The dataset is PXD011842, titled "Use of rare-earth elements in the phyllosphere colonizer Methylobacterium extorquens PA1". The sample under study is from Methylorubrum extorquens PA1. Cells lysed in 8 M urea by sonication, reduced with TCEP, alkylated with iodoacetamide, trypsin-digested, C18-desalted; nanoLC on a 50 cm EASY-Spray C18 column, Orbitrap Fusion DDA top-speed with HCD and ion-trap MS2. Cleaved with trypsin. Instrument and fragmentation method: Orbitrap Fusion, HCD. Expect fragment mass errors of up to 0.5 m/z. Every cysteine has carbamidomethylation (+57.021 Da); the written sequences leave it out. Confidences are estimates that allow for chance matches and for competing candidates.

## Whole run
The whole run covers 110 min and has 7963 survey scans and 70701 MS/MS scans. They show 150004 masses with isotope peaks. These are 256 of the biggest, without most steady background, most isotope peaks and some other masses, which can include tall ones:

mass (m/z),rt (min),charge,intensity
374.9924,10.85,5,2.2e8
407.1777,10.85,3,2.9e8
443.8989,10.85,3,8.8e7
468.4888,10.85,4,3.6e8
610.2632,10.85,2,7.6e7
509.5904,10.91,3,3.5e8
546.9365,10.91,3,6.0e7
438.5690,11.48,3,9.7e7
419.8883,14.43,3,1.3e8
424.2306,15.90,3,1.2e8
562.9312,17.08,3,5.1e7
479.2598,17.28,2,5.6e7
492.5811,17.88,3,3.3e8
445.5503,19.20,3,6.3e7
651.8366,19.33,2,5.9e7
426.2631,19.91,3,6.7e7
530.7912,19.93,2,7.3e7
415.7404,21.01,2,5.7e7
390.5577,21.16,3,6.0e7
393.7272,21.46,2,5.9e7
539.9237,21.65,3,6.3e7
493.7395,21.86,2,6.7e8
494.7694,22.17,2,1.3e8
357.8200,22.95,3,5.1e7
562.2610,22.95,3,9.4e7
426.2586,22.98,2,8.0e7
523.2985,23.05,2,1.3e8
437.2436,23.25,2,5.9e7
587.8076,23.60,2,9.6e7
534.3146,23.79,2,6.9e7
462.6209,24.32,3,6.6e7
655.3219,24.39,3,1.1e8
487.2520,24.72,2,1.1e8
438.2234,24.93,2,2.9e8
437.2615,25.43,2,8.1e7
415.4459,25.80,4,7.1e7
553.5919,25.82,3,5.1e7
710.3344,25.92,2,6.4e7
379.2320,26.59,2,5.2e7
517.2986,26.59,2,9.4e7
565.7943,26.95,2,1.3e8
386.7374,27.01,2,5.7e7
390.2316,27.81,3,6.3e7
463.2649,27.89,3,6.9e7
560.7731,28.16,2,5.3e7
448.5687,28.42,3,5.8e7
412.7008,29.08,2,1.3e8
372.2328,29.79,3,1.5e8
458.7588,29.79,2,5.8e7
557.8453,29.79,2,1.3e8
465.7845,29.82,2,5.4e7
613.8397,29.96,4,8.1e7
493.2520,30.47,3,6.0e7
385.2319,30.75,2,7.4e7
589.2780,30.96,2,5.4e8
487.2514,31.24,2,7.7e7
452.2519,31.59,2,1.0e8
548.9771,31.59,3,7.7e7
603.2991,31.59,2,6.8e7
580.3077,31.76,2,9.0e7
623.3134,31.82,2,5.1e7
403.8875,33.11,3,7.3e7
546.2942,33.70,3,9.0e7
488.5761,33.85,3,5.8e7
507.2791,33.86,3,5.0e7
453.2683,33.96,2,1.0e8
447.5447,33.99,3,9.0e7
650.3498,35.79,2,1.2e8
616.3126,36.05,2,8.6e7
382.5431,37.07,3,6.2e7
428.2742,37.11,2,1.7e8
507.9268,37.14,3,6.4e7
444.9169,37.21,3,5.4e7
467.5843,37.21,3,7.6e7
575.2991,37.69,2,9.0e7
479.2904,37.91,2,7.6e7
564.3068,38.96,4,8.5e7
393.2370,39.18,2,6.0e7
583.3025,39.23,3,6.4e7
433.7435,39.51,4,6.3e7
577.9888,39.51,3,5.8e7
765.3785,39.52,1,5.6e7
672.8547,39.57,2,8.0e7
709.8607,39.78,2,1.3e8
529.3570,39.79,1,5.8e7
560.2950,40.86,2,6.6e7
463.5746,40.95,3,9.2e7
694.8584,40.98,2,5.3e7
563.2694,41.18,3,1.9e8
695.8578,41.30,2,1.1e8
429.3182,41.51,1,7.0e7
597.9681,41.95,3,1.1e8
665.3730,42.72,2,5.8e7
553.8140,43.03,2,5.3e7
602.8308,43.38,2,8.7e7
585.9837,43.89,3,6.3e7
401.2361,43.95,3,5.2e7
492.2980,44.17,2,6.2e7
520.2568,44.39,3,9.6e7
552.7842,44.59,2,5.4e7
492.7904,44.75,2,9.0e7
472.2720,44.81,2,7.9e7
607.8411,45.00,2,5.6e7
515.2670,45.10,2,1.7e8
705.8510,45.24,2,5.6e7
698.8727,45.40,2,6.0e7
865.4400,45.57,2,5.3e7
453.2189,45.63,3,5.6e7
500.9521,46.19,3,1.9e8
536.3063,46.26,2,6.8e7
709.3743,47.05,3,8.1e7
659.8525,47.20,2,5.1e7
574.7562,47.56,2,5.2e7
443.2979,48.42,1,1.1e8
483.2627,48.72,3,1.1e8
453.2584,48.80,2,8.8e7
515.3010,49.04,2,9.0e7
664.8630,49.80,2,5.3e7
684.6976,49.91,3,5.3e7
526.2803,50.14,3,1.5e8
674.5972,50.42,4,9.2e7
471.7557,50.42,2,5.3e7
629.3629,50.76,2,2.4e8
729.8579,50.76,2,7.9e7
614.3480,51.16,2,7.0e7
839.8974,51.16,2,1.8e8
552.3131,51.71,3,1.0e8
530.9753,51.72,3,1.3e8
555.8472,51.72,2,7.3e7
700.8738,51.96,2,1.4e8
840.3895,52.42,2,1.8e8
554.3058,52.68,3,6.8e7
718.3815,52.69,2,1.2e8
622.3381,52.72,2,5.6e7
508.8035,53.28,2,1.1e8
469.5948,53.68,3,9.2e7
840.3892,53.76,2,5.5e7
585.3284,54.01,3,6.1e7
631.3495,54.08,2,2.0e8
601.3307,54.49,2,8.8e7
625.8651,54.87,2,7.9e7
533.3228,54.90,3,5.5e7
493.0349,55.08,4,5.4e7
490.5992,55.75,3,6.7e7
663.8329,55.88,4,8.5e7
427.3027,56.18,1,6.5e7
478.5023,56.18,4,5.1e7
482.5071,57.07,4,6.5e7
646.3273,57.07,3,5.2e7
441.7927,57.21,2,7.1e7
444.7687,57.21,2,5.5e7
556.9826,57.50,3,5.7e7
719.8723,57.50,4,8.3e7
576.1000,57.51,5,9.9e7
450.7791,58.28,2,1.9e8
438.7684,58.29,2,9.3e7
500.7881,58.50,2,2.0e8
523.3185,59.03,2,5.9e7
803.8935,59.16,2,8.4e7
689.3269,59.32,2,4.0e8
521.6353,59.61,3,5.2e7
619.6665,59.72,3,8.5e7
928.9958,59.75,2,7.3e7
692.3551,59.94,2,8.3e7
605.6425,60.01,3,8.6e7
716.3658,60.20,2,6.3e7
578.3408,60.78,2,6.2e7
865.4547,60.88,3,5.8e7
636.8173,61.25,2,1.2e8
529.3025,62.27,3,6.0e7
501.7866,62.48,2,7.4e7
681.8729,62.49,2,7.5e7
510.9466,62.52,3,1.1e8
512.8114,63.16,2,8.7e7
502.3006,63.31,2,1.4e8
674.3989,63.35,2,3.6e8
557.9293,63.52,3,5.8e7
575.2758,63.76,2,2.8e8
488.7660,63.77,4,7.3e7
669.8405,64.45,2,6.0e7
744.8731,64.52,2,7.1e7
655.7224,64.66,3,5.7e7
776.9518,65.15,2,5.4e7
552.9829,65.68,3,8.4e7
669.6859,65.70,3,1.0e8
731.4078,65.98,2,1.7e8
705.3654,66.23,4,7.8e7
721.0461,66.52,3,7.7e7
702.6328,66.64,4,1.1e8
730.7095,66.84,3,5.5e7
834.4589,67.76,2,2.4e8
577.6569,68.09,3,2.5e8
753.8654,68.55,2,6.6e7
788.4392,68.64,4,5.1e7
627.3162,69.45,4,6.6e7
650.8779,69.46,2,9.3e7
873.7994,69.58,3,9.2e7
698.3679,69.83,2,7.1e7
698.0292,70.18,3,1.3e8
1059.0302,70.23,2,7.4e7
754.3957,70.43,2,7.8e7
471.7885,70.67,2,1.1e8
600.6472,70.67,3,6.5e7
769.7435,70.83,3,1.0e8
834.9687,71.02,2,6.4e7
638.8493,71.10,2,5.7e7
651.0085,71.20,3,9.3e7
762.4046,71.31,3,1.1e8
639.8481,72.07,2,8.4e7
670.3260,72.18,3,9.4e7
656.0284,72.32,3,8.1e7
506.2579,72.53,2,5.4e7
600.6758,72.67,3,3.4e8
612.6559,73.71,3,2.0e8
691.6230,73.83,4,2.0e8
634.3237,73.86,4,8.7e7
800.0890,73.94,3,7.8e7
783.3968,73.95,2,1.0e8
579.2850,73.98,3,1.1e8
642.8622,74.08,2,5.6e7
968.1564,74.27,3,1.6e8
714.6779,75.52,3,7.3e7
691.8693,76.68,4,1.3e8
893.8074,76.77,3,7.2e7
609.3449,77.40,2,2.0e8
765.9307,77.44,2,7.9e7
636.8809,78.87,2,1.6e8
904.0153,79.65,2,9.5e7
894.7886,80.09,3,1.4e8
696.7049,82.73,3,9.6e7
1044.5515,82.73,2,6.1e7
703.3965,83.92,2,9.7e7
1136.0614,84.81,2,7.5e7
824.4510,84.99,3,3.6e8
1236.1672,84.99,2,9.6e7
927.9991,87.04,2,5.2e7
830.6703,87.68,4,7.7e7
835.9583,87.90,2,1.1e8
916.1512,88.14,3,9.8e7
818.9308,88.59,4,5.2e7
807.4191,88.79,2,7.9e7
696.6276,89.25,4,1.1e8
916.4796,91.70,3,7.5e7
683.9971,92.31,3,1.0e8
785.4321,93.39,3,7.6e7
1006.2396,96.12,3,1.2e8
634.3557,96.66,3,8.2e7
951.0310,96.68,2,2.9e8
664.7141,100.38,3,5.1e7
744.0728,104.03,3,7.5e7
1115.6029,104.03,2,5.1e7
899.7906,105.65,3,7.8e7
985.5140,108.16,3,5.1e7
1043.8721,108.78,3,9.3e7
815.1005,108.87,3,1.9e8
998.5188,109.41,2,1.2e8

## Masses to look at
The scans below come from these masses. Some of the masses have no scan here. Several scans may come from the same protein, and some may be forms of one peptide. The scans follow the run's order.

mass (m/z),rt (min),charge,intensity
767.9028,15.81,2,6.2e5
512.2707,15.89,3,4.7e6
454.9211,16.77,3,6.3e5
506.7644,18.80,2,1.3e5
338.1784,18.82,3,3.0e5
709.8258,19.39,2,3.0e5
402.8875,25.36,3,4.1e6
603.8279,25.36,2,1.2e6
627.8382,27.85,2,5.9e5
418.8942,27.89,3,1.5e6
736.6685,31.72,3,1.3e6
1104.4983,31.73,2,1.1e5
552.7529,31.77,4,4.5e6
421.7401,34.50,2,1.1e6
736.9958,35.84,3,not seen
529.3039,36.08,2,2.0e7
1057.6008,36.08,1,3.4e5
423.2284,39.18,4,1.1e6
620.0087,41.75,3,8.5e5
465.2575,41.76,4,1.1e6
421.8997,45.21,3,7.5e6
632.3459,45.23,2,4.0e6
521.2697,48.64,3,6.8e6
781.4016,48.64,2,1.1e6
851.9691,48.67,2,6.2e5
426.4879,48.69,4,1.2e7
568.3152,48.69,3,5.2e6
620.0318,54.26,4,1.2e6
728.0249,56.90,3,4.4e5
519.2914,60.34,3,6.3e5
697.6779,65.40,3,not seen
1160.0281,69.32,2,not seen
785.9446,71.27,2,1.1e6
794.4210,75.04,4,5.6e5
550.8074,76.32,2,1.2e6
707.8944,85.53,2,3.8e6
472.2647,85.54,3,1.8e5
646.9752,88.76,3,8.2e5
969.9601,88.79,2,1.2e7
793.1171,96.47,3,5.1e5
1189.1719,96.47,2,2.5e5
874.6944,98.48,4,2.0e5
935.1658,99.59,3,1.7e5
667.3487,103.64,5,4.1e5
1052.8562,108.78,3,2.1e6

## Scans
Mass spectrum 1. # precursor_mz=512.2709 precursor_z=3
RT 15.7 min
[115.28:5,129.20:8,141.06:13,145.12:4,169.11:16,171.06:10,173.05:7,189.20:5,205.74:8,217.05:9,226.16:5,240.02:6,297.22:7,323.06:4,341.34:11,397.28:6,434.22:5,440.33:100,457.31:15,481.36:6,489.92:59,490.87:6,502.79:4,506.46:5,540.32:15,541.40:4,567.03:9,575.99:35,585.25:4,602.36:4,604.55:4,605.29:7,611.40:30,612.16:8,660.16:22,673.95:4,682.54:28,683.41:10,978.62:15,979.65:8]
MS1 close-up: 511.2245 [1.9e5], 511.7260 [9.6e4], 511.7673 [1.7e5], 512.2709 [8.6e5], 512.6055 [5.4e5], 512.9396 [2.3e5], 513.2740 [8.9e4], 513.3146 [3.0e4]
Assignment: TDPAATPAQPKPNAR (0.99)
Source protein: Transcription antitermination protein NusB (nusB, A0A1S1P250, Methylorubrum extorquens)
Labelled peaks:
189.20 → a2
217.05 → b2
440.33 → y13^3 or y4-17
457.31 → y4
489.92 → y9^2
506.46 → parent-18^3
567.03 → y11-18^2
575.99 → y11^2
585.25 → y5
602.36 → y12-18^2
611.40 → y12^2
660.16 → y13^2
682.54 → y6
683.41 → y6 M+1
978.62 → y9
979.65 → y9 M+1

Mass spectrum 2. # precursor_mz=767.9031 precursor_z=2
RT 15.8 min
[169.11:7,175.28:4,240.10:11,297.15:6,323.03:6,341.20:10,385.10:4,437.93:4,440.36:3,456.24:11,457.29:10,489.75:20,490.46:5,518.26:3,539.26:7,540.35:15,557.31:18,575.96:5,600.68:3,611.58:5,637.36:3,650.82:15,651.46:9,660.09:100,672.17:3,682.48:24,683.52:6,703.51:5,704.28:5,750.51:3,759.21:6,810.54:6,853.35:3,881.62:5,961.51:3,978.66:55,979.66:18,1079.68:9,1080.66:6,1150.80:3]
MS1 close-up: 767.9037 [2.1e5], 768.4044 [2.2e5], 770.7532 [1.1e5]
Same neutral mass as scan 1, in a different charge state and at about the same time. Shared peaks include scan 1's y4, y6, y9, y9^2, y11^2, y12^2 and y13^2.
Assignment: TDPAATPAQPKPNAR (0.99)
Source protein: Transcription antitermination protein NusB (nusB, A0A1S1P250, Methylorubrum extorquens)
Labelled peaks:
175.28 → y1
297.15 → b3-17
385.10 → b4
440.36 → y4-17
456.24 → b5
457.29 → y4
489.75 → y9^2
539.26 → b6-18
540.35 → y10^2 or b6-17
557.31 → b6
575.96 → y11^2
611.58 → y12^2
637.36 → b7-17
660.09 → y13^2
682.48 → y6
683.52 → y6 M+1
810.54 → y7
853.35 → b9
881.62 → y8
961.51 → y9-17
978.66 → y9
979.66 → y9 M+1
1079.68 → y10
1080.66 → y10 M+1
1150.80 → y11

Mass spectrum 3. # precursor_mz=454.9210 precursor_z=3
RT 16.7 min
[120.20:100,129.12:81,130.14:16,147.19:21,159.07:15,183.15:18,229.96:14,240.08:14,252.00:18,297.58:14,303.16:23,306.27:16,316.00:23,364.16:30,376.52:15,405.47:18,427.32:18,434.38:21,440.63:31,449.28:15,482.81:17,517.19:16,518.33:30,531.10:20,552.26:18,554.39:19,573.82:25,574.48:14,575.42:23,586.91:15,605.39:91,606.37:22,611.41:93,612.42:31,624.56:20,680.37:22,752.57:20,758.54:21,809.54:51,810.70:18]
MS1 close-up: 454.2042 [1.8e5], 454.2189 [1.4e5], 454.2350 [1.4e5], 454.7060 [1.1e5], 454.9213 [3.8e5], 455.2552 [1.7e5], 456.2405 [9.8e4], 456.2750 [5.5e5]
Assignment: RALNVGFSGGEKK (0.90)
Source protein: Fe-S cluster assembly ATPase SufC (sufC, A0A1S1P444, Methylorubrum extorquens)
Labelled peaks:
120.20 → imm. F
129.12 → y1-18 or a1
147.19 → y1
303.16 → y6^2
306.27 → b6^2
405.47 → y8^2
427.32 → a4
449.28 → parent-18^3
518.33 → y5
554.39 → b5
605.39 → y6
606.37 → y6 M+1
611.41 → b6
612.42 → b6 M+1
752.57 → y7
758.54 → b7
809.54 → y8
810.70 → y8 M+1

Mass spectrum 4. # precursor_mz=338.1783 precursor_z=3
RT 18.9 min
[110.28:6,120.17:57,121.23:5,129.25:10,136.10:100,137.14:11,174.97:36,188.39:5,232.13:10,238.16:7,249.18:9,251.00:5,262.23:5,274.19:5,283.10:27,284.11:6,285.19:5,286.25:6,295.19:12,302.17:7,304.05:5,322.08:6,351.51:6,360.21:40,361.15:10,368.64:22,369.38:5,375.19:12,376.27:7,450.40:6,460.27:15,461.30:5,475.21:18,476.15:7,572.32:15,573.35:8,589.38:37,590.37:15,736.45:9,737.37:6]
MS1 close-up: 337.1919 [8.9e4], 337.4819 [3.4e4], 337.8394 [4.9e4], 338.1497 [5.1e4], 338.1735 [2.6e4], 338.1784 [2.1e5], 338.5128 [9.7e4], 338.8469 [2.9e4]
Assignment: IYFNDKGR (0.98)
Source protein: SsrA-binding protein (smpB, A9VYY7, Methylorubrum extorquens)
Labelled peaks:
120.17 → imm. F
136.10 → imm. Y
174.97 → y1
232.13 → y2
238.16 → y4^2
249.18 → a2
295.19 → y5^2
360.21 → y3
361.15 → y3 M+1
368.64 → y6^2
450.40 → y7^2
475.21 → y4
476.15 → y4 M+1
572.32 → y5-17
589.38 → y5
590.37 → y5 M+1
736.45 → y6

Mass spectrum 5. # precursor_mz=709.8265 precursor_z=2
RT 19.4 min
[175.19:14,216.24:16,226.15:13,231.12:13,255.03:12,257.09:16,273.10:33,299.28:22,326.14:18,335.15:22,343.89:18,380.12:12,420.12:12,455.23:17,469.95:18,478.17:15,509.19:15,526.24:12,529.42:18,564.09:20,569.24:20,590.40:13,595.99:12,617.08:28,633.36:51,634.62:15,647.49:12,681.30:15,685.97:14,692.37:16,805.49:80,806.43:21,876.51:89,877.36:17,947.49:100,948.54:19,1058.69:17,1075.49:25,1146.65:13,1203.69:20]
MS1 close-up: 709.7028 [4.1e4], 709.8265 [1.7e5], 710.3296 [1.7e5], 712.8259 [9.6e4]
Assignment: TNGAQAAGDQGLCR (0.99)
Source protein: Uncharacterized protein (BK022_23385, A0A1S1P0S4, Methylorubrum extorquens)
Labelled peaks:
175.19 → y1
216.24 → b2
255.03 → b3-18
273.10 → b3
326.14 → b4-18
335.15 → y2
455.23 → b5-17
526.24 → b6-17
633.36 → y5
805.49 → y7
806.43 → y7 M+1
876.51 → y8
877.36 → y8 M+1
947.49 → y9
948.54 → y9 M+1
1075.49 → y10
1146.65 → y11
1203.69 → y12

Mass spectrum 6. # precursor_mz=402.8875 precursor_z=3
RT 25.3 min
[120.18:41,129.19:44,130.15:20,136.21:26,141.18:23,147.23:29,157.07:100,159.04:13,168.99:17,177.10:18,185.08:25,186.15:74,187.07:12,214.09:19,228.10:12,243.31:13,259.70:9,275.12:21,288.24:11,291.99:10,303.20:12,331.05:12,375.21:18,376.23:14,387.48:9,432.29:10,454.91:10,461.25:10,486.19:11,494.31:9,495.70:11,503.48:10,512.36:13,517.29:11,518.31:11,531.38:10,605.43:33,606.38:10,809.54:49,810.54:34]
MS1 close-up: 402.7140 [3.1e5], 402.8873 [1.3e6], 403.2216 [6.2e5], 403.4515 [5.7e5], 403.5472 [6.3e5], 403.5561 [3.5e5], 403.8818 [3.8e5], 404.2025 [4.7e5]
Compared with scan 3, the neutral mass is about 156.10 Da lighter. The peaks in common include that scan's y1, y5, y6, y6^2 and y8.
Assignment: ALNVGFSGGEKK (0.99)
Source protein: Fe-S cluster assembly ATPase SufC (sufC, A0A1S1P444, Methylorubrum extorquens)
Labelled peaks:
120.18 → imm. F
129.19 → y1-18
147.23 → y1
157.07 → a2
185.08 → b2
259.70 → y5^2
303.20 → y6^2
454.91 → y9^2
461.25 → y4
518.31 → y5
605.43 → y6
606.38 → y6 M+1
809.54 → y8

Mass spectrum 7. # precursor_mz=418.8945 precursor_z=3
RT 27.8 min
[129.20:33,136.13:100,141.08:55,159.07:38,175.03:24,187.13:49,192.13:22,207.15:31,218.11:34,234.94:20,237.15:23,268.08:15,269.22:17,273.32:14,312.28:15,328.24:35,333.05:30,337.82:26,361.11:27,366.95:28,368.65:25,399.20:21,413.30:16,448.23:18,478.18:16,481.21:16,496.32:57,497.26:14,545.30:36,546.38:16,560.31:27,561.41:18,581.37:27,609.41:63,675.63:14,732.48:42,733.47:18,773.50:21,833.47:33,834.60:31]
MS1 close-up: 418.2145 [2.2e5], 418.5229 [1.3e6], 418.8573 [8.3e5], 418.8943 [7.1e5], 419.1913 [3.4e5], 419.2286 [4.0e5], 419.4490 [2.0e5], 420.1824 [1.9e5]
Assignment: ERPLLTPDDAK (0.99)
Source protein: C4-dicarboxylate ABC transporter (dctP, A0A1S1P477, Methylorubrum extorquens)
Labelled peaks:
129.20 → y1-18
192.13 → b3^2
218.11 → y2
268.08 → b2-18
269.22 → b2-17
273.32 → y5^2
333.05 → y3
413.30 → parent-18^3
448.23 → y4
496.32 → b4
497.26 → b4 M+1
545.30 → y5
546.38 → y5 M+1
609.41 → b5

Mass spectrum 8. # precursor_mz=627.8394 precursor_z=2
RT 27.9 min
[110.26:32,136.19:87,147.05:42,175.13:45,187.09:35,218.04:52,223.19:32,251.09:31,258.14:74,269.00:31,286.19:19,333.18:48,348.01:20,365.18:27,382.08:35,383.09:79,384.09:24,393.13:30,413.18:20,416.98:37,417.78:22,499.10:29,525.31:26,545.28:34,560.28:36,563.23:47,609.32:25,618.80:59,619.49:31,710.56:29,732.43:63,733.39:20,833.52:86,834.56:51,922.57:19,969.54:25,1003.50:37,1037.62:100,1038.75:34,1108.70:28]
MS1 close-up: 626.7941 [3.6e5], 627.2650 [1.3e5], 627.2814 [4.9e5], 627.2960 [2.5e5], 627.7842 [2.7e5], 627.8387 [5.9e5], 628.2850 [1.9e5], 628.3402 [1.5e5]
The same neutral mass as scan 7, in a different charge state and at about the same time. The peaks in common include scan 7's b5, y2, y3 and y5.
Assignment: ERPLLTPDDAK (0.99)
Source protein: C4-dicarboxylate ABC transporter (dctP, A0A1S1P477, Methylorubrum extorquens)
Labelled peaks:
147.05 → y1
218.04 → y2
258.14 → a2
286.19 → b2
333.18 → y3
365.18 → b3-18
383.09 → b3
384.09 → b3 M+1
545.28 → y5
563.23 → y10^2
609.32 → b5
618.80 → parent-18^2
710.56 → b6
922.57 → b8
969.54 → y9
1037.62 → b9
1038.75 → b9 M+1
1108.70 → b10 or y10-17

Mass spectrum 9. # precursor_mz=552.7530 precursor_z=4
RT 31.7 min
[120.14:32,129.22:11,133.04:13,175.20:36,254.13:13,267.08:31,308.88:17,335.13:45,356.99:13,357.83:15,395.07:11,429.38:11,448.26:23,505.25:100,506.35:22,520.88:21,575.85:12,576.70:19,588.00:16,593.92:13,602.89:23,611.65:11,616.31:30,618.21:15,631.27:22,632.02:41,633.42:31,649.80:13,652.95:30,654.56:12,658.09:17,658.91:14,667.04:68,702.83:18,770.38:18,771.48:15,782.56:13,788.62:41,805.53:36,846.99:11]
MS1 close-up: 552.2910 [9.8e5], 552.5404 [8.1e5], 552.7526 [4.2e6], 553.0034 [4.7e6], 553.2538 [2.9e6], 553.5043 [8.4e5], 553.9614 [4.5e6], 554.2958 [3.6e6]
Compared with scan 5, this peptide measures about 789.34 Da heavier. Recurring here: scan 5's y1, y2, y5 and y7.
Assignment: FFDDHKTNGAQAAGDQGLCR (0.90)
Source protein: Uncharacterized protein (BK022_23385, A0A1S1P0S4, Methylorubrum extorquens)
Labelled peaks:
120.14 → imm. F
175.20 → y1
267.08 → a2
335.13 → y2
448.26 → y3
505.25 → y4
506.35 → y4 M+1
616.31 → y5-17
631.27 → b11^2
633.42 → y5
658.09 → b12-18^2
667.04 → b12^2
788.62 → b15^2
805.53 → y7

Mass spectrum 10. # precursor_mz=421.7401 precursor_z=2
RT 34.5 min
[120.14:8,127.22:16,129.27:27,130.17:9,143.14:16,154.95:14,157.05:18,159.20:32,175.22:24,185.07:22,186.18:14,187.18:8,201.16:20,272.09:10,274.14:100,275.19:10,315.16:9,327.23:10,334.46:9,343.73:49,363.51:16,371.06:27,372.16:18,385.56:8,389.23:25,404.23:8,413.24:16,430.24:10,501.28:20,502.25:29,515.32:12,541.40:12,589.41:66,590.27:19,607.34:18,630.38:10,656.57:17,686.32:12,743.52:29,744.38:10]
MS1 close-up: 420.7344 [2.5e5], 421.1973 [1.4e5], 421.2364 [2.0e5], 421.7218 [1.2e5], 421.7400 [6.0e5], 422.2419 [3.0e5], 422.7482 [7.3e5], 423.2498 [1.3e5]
Assignment: VGPSIDVR (0.99)
Source protein: Uncharacterized protein (KEC54_04380, A0AAX3WH19, Methylorubrum extorquens)
Labelled peaks:
157.05 → b2
175.22 → y1
274.14 → y2
343.73 → y6^2
389.23 → y3
502.25 → y4
589.41 → y5
590.27 → y5 M+1
686.32 → y6
743.52 → y7
744.38 → y7 M+1

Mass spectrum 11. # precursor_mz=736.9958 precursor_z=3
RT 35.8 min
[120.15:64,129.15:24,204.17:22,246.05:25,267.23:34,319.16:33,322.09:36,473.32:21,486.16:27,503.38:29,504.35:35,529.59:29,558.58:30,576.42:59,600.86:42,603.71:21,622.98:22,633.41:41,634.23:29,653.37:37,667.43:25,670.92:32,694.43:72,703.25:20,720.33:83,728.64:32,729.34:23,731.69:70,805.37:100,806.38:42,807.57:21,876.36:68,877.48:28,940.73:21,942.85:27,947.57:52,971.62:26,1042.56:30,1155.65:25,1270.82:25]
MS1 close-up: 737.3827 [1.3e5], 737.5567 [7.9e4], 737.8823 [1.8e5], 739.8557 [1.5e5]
Relative to scan 9, this peptide measures about 0.98 Da heavier. The peaks in common include scan 9's b12^2, y5 and y7.
Assignment: FFDDHKTN(deam)GAQAAGDQGLCR (0.70); else FFDDHKTNGAQ(deam)AAGDQGLCR (0.05)
The doubt is over which residue is modified.
Source protein: Uncharacterized protein (BK022_23385, A0A1S1P0S4, Methylorubrum extorquens), if the peptide is right
Labelled peaks (first sequence):
120.15 → imm. F
267.23 → a2
529.59 → y10-18^2 or y10-17^2
600.86 → y17^3
622.98 → b11-18^2
633.41 → y5
667.43 → b12^2
703.25 → b13^2
805.37 → y7
806.38 → y7 M+1
876.36 → y8
877.48 → y8 M+1
947.57 → y9

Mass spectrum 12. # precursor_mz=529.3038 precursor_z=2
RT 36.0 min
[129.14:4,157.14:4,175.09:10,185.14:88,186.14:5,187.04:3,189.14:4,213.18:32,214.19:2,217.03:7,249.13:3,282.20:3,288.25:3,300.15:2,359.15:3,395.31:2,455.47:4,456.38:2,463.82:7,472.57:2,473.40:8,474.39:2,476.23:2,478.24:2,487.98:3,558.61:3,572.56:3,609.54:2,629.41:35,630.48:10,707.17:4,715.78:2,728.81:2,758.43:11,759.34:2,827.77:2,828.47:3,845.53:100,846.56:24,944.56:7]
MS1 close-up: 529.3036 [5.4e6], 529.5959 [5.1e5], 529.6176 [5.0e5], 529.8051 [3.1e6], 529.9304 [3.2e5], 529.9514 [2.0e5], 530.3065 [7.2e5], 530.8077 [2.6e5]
Assignment: IVSEGVNALR (0.99)
Source protein: Fe-S cluster assembly ATPase SufC (sufC, A0A1S1P444, Methylorubrum extorquens)
Labelled peaks:
157.14 → y1-18
175.09 → y1
185.14 → a2
213.18 → b2
282.20 → b3-18
288.25 → y2
300.15 → b3
359.15 → y3
473.40 → y4
474.39 → y4 M+1
629.41 → y6
630.48 → y6 M+1
758.43 → y7
759.34 → y7 M+1
828.47 → y8-17
845.53 → y8
846.56 → y8 M+1
944.56 → y9

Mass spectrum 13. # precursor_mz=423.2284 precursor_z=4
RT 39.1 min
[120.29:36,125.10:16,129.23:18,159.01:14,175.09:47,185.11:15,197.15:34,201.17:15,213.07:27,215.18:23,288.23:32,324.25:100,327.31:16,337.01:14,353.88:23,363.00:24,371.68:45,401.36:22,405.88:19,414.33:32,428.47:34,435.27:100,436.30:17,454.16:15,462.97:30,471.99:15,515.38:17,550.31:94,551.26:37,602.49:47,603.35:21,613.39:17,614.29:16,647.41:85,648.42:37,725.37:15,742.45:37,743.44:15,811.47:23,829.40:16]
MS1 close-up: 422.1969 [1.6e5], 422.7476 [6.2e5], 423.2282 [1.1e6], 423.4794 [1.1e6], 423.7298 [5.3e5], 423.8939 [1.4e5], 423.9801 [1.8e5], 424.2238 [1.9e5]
Assignment: KARGEAELSTPDFIR (0.99)
Source protein: Fe-S cluster assembly ATPase SufC (sufC, A0A1S1P444, Methylorubrum extorquens)
Labelled peaks:
120.29 → imm. F
175.09 → y1
288.23 → y2
324.25 → y5^2
371.68 → b7^2
428.47 → b8^2
435.27 → y3
436.30 → y3 M+1
471.99 → b9^2
550.31 → y4
551.26 → y4 M+1
613.39 → b6
647.41 → y5
648.42 → y5 M+1
725.37 → b7-17
742.45 → b7
743.44 → b7 M+1

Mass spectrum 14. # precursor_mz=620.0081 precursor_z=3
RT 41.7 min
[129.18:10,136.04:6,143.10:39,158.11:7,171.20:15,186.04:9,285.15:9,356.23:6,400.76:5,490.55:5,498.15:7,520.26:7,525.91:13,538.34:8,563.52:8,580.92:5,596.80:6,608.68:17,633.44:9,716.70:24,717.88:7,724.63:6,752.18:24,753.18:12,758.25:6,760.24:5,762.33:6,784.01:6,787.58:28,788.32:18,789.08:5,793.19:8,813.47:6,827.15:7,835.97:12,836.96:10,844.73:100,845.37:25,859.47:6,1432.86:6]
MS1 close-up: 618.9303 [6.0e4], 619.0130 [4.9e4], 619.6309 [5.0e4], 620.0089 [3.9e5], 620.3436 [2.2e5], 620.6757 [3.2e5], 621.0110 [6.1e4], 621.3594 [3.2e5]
Assignment: AVNAAADKLEINKEMLK (0.90)
Source protein: Fe-S cluster assembly ATPase SufC (sufC, A0A1S1P444, Methylorubrum extorquens)
Labelled peaks:
129.18 → y1-18
143.10 → a2
171.20 → b2
285.15 → b3
356.23 → b4
498.15 → b6
520.26 → y4
563.52 → y15^3
716.70 → y12^2
752.18 → y13^2
762.33 → y6
787.58 → y14^2
844.73 → y15^2

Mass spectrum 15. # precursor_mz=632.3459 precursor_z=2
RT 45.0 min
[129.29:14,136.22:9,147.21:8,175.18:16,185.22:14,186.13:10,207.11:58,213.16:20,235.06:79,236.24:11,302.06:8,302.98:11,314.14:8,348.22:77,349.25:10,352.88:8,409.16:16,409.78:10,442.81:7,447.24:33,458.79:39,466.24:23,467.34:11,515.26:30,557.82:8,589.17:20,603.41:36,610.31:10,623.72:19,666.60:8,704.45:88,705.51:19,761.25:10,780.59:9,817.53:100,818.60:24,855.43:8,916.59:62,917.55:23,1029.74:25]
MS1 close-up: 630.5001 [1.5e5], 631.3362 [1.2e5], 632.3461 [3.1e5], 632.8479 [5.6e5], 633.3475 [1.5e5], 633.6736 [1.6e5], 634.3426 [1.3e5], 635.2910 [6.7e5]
Assignment: SFLVITHYQR (0.99)
Source protein: Fe-S cluster assembly ATPase SufC (sufC, A0A1S1P444, Methylorubrum extorquens)
Labelled peaks:
136.22 → imm. Y
175.18 → y1
207.11 → a2
235.06 → b2
348.22 → b3
352.88 → y5^2
409.16 → y6^2
447.24 → b4
458.79 → y7^2
466.24 → y3
515.26 → y8^2
589.17 → y9^2
603.41 → y4
623.72 → parent-18^2
704.45 → y5
705.51 → y5 M+1
780.59 → b7-18
817.53 → y6
818.60 → y6 M+1
916.59 → y7
917.55 → y7 M+1
1029.74 → y8

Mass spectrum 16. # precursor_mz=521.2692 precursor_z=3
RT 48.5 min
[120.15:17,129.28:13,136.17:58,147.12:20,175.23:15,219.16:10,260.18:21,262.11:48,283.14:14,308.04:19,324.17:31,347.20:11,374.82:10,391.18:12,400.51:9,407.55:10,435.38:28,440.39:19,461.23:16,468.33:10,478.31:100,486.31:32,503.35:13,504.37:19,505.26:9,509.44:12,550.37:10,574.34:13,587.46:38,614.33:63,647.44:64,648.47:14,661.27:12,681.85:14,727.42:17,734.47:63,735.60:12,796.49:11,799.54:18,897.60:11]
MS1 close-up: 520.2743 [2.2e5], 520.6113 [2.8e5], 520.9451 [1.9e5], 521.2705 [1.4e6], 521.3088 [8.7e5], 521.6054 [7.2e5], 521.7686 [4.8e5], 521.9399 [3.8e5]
Relative to scan 13, this peptide measures about 128.10 Da lighter. The peaks in common include that scan's y1, y3, y4, y5 and y5^2. Moved by the same mass: scan 13's b7 to 614.33 (b6 here).
Assignment: ARGEAELSTPDFIR (0.99)
Source protein: Fe-S cluster assembly ATPase SufC (sufC, A0A1S1P444, Methylorubrum extorquens)
Labelled peaks:
120.15 → imm. F
175.23 → y1
324.17 → y5^2
374.82 → y6^2
435.38 → y3
468.33 → b5-17
550.37 → y4
614.33 → b6
647.44 → y5
648.47 → y5 M+1
727.42 → b7
796.49 → b8-18

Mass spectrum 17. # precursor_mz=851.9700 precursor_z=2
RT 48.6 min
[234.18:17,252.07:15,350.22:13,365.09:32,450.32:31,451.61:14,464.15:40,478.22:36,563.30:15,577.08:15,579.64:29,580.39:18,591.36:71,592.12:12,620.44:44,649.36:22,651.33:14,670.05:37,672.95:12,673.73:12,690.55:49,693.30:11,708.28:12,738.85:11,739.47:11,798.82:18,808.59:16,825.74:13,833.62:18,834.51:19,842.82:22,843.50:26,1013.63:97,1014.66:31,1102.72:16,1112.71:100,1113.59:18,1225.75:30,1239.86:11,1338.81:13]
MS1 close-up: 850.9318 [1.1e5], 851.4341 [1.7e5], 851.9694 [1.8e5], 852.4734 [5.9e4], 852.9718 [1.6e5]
Assignment: LLNHIVPDTVHVMSK (0.99)
Source protein: Fe-S cluster assembly ATPase SufC (sufC, A0A1S1P444, Methylorubrum extorquens)
Labelled peaks:
234.18 → y2
365.09 → y3
464.15 → y4
478.22 → b4
563.30 → a5
591.36 → b5
620.44 → b11^2
670.05 → b12^2
672.95 → y12-18^2
690.55 → b6
738.85 → y13^2
842.82 → parent-18^2
1013.63 → y9
1014.66 → y9 M+1
1102.72 → b10
1112.71 → y10
1113.59 → y10 M+1
1225.75 → y11
1239.86 → b11
1338.81 → b12

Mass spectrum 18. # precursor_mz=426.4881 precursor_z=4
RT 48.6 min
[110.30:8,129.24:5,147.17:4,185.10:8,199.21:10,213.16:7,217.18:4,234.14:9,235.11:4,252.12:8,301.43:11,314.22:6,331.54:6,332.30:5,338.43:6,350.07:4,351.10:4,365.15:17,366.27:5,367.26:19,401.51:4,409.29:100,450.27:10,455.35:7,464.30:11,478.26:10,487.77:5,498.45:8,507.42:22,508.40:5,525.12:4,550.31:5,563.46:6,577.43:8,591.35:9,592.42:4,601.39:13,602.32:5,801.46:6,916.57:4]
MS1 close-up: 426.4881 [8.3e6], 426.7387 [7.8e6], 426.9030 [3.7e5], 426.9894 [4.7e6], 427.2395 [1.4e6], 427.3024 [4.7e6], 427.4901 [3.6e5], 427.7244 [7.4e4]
The same neutral mass as scan 17, in a different charge state and at about the same time. The peaks in common include that scan's b4, b5, y2, y3 and y4.
Assignment: LLNHIVPDTVHVMSK (0.99)
Source protein: Fe-S cluster assembly ATPase SufC (sufC, A0A1S1P444, Methylorubrum extorquens)
Labelled peaks:
147.17 → y1
199.21 → a2
217.18 → y2-17
234.14 → y2
301.43 → y5^2
365.15 → y3
366.27 → y3 M+1
401.51 → y7^2
409.29 → y11^3
464.30 → y4
478.26 → b4
507.42 → y9^2
591.35 → b5
592.42 → b5 M+1
601.39 → y5
602.32 → y5 M+1
801.46 → y7
916.57 → y8

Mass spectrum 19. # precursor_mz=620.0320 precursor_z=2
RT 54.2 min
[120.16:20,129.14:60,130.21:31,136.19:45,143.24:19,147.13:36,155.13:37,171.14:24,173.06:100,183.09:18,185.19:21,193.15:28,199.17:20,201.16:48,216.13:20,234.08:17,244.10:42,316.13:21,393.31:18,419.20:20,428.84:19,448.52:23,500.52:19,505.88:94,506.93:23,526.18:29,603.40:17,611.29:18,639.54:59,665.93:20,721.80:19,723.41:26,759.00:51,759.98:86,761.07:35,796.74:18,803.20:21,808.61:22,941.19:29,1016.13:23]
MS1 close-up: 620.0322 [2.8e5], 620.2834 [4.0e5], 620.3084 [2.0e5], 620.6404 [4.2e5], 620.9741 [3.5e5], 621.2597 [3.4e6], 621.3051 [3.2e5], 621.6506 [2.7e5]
Assignment: unidentified

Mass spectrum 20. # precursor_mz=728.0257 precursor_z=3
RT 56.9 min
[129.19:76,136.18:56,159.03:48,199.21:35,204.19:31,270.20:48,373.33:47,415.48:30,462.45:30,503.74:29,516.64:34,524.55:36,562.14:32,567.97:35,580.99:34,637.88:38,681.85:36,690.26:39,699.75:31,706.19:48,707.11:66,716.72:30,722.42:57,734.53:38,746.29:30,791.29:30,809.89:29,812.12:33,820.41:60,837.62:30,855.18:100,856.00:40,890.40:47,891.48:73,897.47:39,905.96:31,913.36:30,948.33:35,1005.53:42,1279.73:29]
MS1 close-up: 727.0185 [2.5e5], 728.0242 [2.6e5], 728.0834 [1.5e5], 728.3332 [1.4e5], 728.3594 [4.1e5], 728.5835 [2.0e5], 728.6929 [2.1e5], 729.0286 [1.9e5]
Assignment: DTAWKDFANKNASCAELLK (0.90)
Source protein: C4-dicarboxylate ABC transporter (dctP, A0A1S1P477, Methylorubrum extorquens)
Labelled peaks:
129.19 → y1-18
159.03 → imm. W
373.33 → y3
503.74 → y9^2
681.85 → b12^2
716.72 → b13-18^2 or b13-17^2
722.42 → parent-18^3
791.29 → y14^2
820.41 → y7
855.18 → y15^2
891.48 → y8
948.33 → y16^2
1005.53 → y9

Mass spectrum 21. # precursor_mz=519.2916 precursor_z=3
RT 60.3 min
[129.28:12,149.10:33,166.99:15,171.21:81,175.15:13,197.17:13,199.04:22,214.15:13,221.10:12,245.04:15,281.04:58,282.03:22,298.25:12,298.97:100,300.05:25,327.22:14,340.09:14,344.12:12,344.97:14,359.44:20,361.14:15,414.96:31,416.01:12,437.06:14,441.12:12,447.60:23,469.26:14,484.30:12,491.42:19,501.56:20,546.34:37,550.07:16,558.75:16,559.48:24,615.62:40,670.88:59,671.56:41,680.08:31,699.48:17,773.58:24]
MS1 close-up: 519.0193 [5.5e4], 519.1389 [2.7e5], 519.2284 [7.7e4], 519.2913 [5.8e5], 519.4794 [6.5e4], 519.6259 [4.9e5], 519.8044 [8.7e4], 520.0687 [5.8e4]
Assignment: VVQLDEVNLGKWR (0.99)
Source protein: C4-dicarboxylate ABC transporter (dctP, A0A1S1P477, Methylorubrum extorquens)
Labelled peaks:
171.21 → a2
175.15 → y1
199.04 → b2
327.22 → b3
344.12 → y2-17
361.14 → y2
437.06 → y7^2
501.56 → y8^2
546.34 → y4
558.75 → y9^2
615.62 → y10^2
773.58 → y6

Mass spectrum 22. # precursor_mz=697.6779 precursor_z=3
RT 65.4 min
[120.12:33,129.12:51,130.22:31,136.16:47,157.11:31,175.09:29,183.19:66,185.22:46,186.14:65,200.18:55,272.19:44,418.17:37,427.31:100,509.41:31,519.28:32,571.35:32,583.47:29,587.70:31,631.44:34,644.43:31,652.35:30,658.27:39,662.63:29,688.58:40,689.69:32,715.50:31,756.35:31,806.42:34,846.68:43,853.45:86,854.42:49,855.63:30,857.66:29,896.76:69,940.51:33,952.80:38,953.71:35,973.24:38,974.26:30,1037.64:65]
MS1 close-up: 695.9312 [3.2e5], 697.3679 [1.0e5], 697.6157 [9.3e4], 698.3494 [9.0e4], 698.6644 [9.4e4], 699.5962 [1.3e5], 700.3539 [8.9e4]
Assignment: AQPIVQASSGDPSPSAEFFR (0.90)
Source protein: Uncharacterized protein (KEC54_04380, A0AAX3WH19, Methylorubrum extorquens)
Labelled peaks:
120.12 → imm. F
157.11 → y1-18
175.09 → y1
200.18 → b2
509.41 → b5
652.35 → y5-17
756.35 → y6
853.45 → y7
854.42 → y7 M+1
940.51 → y8
1037.64 → y9

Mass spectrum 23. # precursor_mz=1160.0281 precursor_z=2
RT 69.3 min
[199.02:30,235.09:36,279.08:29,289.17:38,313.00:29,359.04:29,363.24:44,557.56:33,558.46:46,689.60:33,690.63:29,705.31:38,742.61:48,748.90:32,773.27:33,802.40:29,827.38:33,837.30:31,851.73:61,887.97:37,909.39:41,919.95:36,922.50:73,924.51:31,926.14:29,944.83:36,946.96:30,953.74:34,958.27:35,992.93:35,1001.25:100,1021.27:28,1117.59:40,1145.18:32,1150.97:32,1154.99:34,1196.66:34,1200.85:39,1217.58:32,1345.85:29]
Assignment: SFIQQNGWSASCYTDSAGALR (0.90)
Source protein: Uncharacterized protein (KEC54_04380, A0AAX3WH19, Methylorubrum extorquens)
Labelled peaks:
235.09 → b2
557.56 → y10^2
689.60 → y7
773.27 → y14^2
922.50 → y17^2
953.74 → y9
1150.97 → parent-18^2
1200.85 → y11

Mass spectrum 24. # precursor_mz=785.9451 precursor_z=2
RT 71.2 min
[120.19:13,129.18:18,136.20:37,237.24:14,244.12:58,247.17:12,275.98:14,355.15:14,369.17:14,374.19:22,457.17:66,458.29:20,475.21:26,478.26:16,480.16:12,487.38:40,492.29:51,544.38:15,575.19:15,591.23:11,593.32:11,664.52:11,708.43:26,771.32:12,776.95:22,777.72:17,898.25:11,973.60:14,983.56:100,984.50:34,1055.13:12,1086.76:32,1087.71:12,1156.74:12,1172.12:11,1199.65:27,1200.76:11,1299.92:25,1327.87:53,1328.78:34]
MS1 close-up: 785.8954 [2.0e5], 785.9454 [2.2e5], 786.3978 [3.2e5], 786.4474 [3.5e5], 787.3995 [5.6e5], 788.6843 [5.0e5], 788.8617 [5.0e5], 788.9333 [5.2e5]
Assignment: RMEILQMALLQPK (0.90)
Source protein: Fe-S cluster assembly ATPase SufC (sufC, A0A1S1P444, Methylorubrum extorquens)
Labelled peaks:
129.18 → a1 or y1-18
244.12 → y2
355.15 → y3-17
487.38 → b8^2
664.52 → b11^2
771.32 → b6
776.95 → parent-18^2
973.60 → b8
1086.76 → b9
1087.71 → b9 M+1
1199.65 → b10
1200.76 → b10 M+1
1327.87 → b11
1328.78 → b11 M+1

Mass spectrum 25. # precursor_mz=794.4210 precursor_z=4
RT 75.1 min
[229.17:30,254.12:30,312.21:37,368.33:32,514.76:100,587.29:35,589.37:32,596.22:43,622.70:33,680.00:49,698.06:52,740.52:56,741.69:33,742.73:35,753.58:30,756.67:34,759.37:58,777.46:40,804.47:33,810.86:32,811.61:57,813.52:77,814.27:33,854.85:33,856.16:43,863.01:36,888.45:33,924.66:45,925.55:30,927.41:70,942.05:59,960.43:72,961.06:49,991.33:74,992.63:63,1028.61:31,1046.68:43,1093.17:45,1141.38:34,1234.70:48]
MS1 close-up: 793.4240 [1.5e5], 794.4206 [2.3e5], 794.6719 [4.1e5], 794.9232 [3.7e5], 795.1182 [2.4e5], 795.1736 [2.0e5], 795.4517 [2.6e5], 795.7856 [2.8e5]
Assignment: AAGPVGGVVGGAVGAATGTVGGVLGVDPDARREER (0.90)
Source protein: Carboxylesterase (KEC54_12470, A0A1P8QUP8, Methylorubrum extorquens)
Labelled peaks:
589.37 → y4
927.41 → y30^3
942.05 → y18^2
960.43 → y31^3
992.63 → b13 or y19^2
1028.61 → y8

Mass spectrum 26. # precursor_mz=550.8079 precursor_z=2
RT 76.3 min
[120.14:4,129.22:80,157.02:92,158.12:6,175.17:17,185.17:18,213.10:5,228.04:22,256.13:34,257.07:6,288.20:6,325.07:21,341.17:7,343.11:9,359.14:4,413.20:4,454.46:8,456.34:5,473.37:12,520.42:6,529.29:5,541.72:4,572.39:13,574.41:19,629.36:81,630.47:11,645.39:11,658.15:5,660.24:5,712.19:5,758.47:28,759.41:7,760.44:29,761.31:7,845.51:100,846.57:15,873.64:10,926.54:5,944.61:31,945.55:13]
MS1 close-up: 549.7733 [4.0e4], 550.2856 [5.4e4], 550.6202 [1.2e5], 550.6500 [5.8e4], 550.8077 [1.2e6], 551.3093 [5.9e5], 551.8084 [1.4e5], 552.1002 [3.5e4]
Compared with scan 12, this peptide measures about 43.01 Da heavier. Recurring here: that scan's y1, y2, y3, y4, y6, y7, y8 and y9. Moved by the same mass: scan 12's b2 to 256.13, b3 to 343.11.
Assignment: (carb)-IVSEGVNALR (0.90)
Source protein: Fe-S cluster assembly ATPase SufC (sufC, A0A1S1P444, Methylorubrum extorquens)
Labelled peaks:
129.22 → a1
157.02 → b1
175.17 → y1
228.04 → a2
256.13 → b2
288.20 → y2
325.07 → b3-18
341.17 → y3-18
343.11 → b3
359.14 → y3
454.46 → b4-18
456.34 → y4-17
473.37 → y4
529.29 → b5
572.39 → y5
629.36 → y6
630.47 → y6 M+1
758.47 → y7
759.41 → y7 M+1
845.51 → y8
846.57 → y8 M+1
944.61 → y9
945.55 → y9 M+1

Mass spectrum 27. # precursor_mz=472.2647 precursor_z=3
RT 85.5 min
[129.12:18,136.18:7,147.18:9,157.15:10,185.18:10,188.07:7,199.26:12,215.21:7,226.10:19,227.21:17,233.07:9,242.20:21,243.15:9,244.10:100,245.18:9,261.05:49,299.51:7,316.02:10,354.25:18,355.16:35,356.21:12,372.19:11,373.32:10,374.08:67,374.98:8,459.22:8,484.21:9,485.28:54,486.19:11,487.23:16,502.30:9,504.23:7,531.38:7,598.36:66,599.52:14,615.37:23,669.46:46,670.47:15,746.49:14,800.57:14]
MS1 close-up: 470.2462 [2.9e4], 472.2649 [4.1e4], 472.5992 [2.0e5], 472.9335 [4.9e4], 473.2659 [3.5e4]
Assignment: MEILQMALLQPK (0.99)
Source protein: Fe-S cluster assembly ATPase SufC (sufC, A0A1S1P444, Methylorubrum extorquens)
Labelled peaks:
129.12 → y1-18
147.18 → y1
226.10 → y2-18
233.07 → a2
244.10 → y2
261.05 → b2
354.25 → y3-18
355.16 → y3-17
356.21 → y3-17 M+1
372.19 → y3
374.08 → b3 or b6^2
459.22 → a4
485.28 → y4
486.19 → y4 M+1
487.23 → b4
598.36 → y5
599.52 → y5 M+1
615.37 → b5
669.46 → y6
670.47 → y6 M+1
800.57 → y7

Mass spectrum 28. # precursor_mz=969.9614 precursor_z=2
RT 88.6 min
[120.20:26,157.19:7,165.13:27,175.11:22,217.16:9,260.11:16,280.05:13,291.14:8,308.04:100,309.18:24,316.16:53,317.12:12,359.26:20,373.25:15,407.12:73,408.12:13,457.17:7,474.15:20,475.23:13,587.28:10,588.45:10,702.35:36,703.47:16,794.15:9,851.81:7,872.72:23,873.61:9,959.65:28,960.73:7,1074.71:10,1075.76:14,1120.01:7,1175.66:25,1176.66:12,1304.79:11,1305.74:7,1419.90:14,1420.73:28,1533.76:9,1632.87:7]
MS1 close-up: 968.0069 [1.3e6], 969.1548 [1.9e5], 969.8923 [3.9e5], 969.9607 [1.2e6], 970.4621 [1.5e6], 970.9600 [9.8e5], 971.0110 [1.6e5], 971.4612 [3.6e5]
Assignment: FCVLDETDSGLDIDALR (0.99)
Source protein: Fe-S cluster assembly ATPase SufC (sufC, A0A1S1P444, Methylorubrum extorquens)
Labelled peaks:
157.19 → y1-18
175.11 → y1
280.05 → a2
291.14 → b2-17
308.04 → b2
359.26 → y3
407.12 → b3
408.12 → b3 M+1
457.17 → y4-17
474.15 → y4
587.28 → y5
702.35 → y6
703.47 → y6 M+1
872.72 → y8
873.61 → y8 M+1
959.65 → y9
960.73 → y9 M+1
1074.71 → y10
1175.66 → y11
1176.66 → y11 M+1
1304.79 → y12
1305.74 → y12 M+1
1419.90 → y13

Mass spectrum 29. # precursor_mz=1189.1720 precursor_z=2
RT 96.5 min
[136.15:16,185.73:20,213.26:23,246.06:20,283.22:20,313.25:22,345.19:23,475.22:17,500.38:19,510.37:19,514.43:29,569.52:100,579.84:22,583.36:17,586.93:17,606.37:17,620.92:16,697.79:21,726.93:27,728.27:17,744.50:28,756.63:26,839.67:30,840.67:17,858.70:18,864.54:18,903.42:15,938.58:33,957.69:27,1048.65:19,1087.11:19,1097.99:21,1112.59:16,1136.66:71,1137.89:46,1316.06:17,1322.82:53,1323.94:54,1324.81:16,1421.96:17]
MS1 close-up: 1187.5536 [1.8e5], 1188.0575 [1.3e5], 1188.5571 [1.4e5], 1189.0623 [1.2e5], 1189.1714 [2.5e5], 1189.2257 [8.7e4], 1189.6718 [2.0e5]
Assignment: ELTIASELVVGEPAATVQPILAR (0.90)
Source protein: Uncharacterized protein (KEC54_04380, A0AAX3WH19, Methylorubrum extorquens)
Labelled peaks:
246.06 → y2
500.38 → a5
510.37 → b5-18
569.52 → y5
744.50 → b7
839.67 → b8-18
840.67 → b8-18 M+1
938.58 → b9-18
1112.59 → b11
1136.66 → y11
1322.82 → y13
1323.94 → y13 M+1
1421.96 → y14

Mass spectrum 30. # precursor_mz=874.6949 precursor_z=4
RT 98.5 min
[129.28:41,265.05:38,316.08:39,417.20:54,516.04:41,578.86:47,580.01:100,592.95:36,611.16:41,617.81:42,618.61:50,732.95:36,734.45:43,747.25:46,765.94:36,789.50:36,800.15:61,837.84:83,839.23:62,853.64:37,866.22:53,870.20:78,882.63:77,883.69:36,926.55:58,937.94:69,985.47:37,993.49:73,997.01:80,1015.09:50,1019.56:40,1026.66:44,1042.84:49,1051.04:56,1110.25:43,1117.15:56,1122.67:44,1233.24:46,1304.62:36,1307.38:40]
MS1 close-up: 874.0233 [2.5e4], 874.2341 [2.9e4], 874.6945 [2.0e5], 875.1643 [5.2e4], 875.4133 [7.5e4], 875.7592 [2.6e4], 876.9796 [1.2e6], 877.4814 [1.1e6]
Assignment: not identified

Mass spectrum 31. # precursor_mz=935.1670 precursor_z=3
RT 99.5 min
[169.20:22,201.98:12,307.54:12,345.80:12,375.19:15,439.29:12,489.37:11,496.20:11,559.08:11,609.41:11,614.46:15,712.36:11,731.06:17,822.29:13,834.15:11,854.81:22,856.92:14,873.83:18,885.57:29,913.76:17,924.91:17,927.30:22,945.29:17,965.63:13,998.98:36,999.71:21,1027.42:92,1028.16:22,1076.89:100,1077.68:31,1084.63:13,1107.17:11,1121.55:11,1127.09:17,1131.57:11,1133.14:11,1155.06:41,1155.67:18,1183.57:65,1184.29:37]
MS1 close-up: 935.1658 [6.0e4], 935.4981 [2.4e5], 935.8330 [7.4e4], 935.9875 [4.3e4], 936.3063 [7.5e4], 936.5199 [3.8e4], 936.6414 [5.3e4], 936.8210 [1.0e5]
Assignment: not identified

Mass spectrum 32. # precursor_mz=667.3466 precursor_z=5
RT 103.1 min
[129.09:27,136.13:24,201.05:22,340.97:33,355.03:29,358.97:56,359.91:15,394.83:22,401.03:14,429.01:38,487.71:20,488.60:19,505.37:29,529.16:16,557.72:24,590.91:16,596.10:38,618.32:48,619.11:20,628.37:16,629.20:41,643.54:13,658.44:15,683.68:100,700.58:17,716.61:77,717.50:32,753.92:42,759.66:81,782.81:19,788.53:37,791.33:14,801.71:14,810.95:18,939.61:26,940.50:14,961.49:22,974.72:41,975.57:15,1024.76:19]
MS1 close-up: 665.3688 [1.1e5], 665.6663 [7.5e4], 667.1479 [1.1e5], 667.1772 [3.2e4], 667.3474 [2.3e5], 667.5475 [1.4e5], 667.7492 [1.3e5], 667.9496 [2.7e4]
Assignment: unidentified

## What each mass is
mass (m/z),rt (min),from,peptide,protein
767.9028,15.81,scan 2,TDPAATPAQPKPNAR,nusB
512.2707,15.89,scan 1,TDPAATPAQPKPNAR,nusB
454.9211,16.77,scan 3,RALNVGFSGGEKK,sufC
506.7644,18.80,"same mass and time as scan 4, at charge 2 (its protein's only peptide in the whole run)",IYFNDKGR,smpB (rests on one peptide)
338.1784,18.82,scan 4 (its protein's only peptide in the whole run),IYFNDKGR,smpB (rests on one peptide)
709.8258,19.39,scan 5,TNGAQAAGDQGLCR,Uncharacterized protein (A0A1S1P0S4)
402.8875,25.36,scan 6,ALNVGFSGGEKK,sufC
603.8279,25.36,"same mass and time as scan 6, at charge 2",ALNVGFSGGEKK,sufC
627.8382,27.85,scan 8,ERPLLTPDDAK,dctP
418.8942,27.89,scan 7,ERPLLTPDDAK,dctP
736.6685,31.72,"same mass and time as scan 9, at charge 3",FFDDHKTNGAQAAGDQGLCR,Uncharacterized protein (A0A1S1P0S4)
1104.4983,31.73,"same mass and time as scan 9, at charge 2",FFDDHKTNGAQAAGDQGLCR,Uncharacterized protein (A0A1S1P0S4)
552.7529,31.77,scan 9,FFDDHKTNGAQAAGDQGLCR,Uncharacterized protein (A0A1S1P0S4)
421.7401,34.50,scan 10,VGPSIDVR,Uncharacterized protein (A0AAX3WH19)
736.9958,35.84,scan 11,FFDDHKTN(deam)GAQAAGDQGLCR (uncertain),"Uncharacterized protein (A0A1S1P0S4), if the peptide is right"
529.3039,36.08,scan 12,IVSEGVNALR,sufC
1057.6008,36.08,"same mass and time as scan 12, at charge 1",IVSEGVNALR,sufC
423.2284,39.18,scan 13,KARGEAELSTPDFIR,sufC
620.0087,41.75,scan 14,AVNAAADKLEINKEMLK,sufC
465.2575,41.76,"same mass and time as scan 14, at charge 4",AVNAAADKLEINKEMLK,sufC
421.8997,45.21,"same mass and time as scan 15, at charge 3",SFLVITHYQR,sufC
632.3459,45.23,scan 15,SFLVITHYQR,sufC
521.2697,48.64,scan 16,ARGEAELSTPDFIR,sufC
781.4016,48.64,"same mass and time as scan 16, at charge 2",ARGEAELSTPDFIR,sufC
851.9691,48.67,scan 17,LLNHIVPDTVHVMSK,sufC
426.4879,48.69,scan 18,LLNHIVPDTVHVMSK,sufC
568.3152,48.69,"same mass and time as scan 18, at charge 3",LLNHIVPDTVHVMSK,sufC
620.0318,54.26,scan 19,unknown,-
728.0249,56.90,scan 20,DTAWKDFANKNASCAELLK,dctP
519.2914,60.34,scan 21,VVQLDEVNLGKWR,dctP
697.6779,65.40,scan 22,AQPIVQASSGDPSPSAEFFR,Uncharacterized protein (A0AAX3WH19)
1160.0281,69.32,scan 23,SFIQQNGWSASCYTDSAGALR,Uncharacterized protein (A0AAX3WH19)
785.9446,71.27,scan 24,RMEILQMALLQPK,sufC
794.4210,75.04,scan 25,AAGPVGGVVGGAVGAATGTVGGVLGVDPDARREER,Carboxylesterase (A0A1P8QUP8)
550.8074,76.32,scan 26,(carb)-IVSEGVNALR,sufC
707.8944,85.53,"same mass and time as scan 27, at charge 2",MEILQMALLQPK,sufC
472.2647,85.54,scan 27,MEILQMALLQPK,sufC
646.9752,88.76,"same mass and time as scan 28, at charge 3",FCVLDETDSGLDIDALR,sufC
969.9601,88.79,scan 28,FCVLDETDSGLDIDALR,sufC
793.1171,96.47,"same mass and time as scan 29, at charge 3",ELTIASELVVGEPAATVQPILAR,Uncharacterized protein (A0AAX3WH19)
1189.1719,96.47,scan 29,ELTIASELVVGEPAATVQPILAR,Uncharacterized protein (A0AAX3WH19)
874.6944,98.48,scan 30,unknown,-
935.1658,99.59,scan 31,unknown,-
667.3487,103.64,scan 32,unknown,-
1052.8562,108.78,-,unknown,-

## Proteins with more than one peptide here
- Scans 3, 6, 12, 13, 14, 15, 16, 17, 18, 24, 26, 27 and 28: 11 peptides of Fe-S cluster assembly ATPase SufC (sufC, A0A1S1P444, Methylorubrum extorquens). These scans cover residues 108-192 and 197-221 of its 250 residues.
- Scans 5 and 9: 2 peptides of Uncharacterized protein (BK022_23385, A0A1S1P0S4, Methylorubrum extorquens). These scans cover residues 14-33 of its 69 residues. Scan 11 may belong here too.
- Scans 7, 8, 20 and 21: 3 peptides of C4-dicarboxylate ABC transporter (dctP, A0A1S1P477, Methylorubrum extorquens). These scans cover residues 162-172, 299-311 and 316-334 of its 340 residues.
- Scans 10, 22, 23 and 29: 4 peptides of Uncharacterized protein (KEC54_04380, A0AAX3WH19, Methylorubrum extorquens). These scans cover residues 41-48, 61-103 and 115-135 of its 146 residues.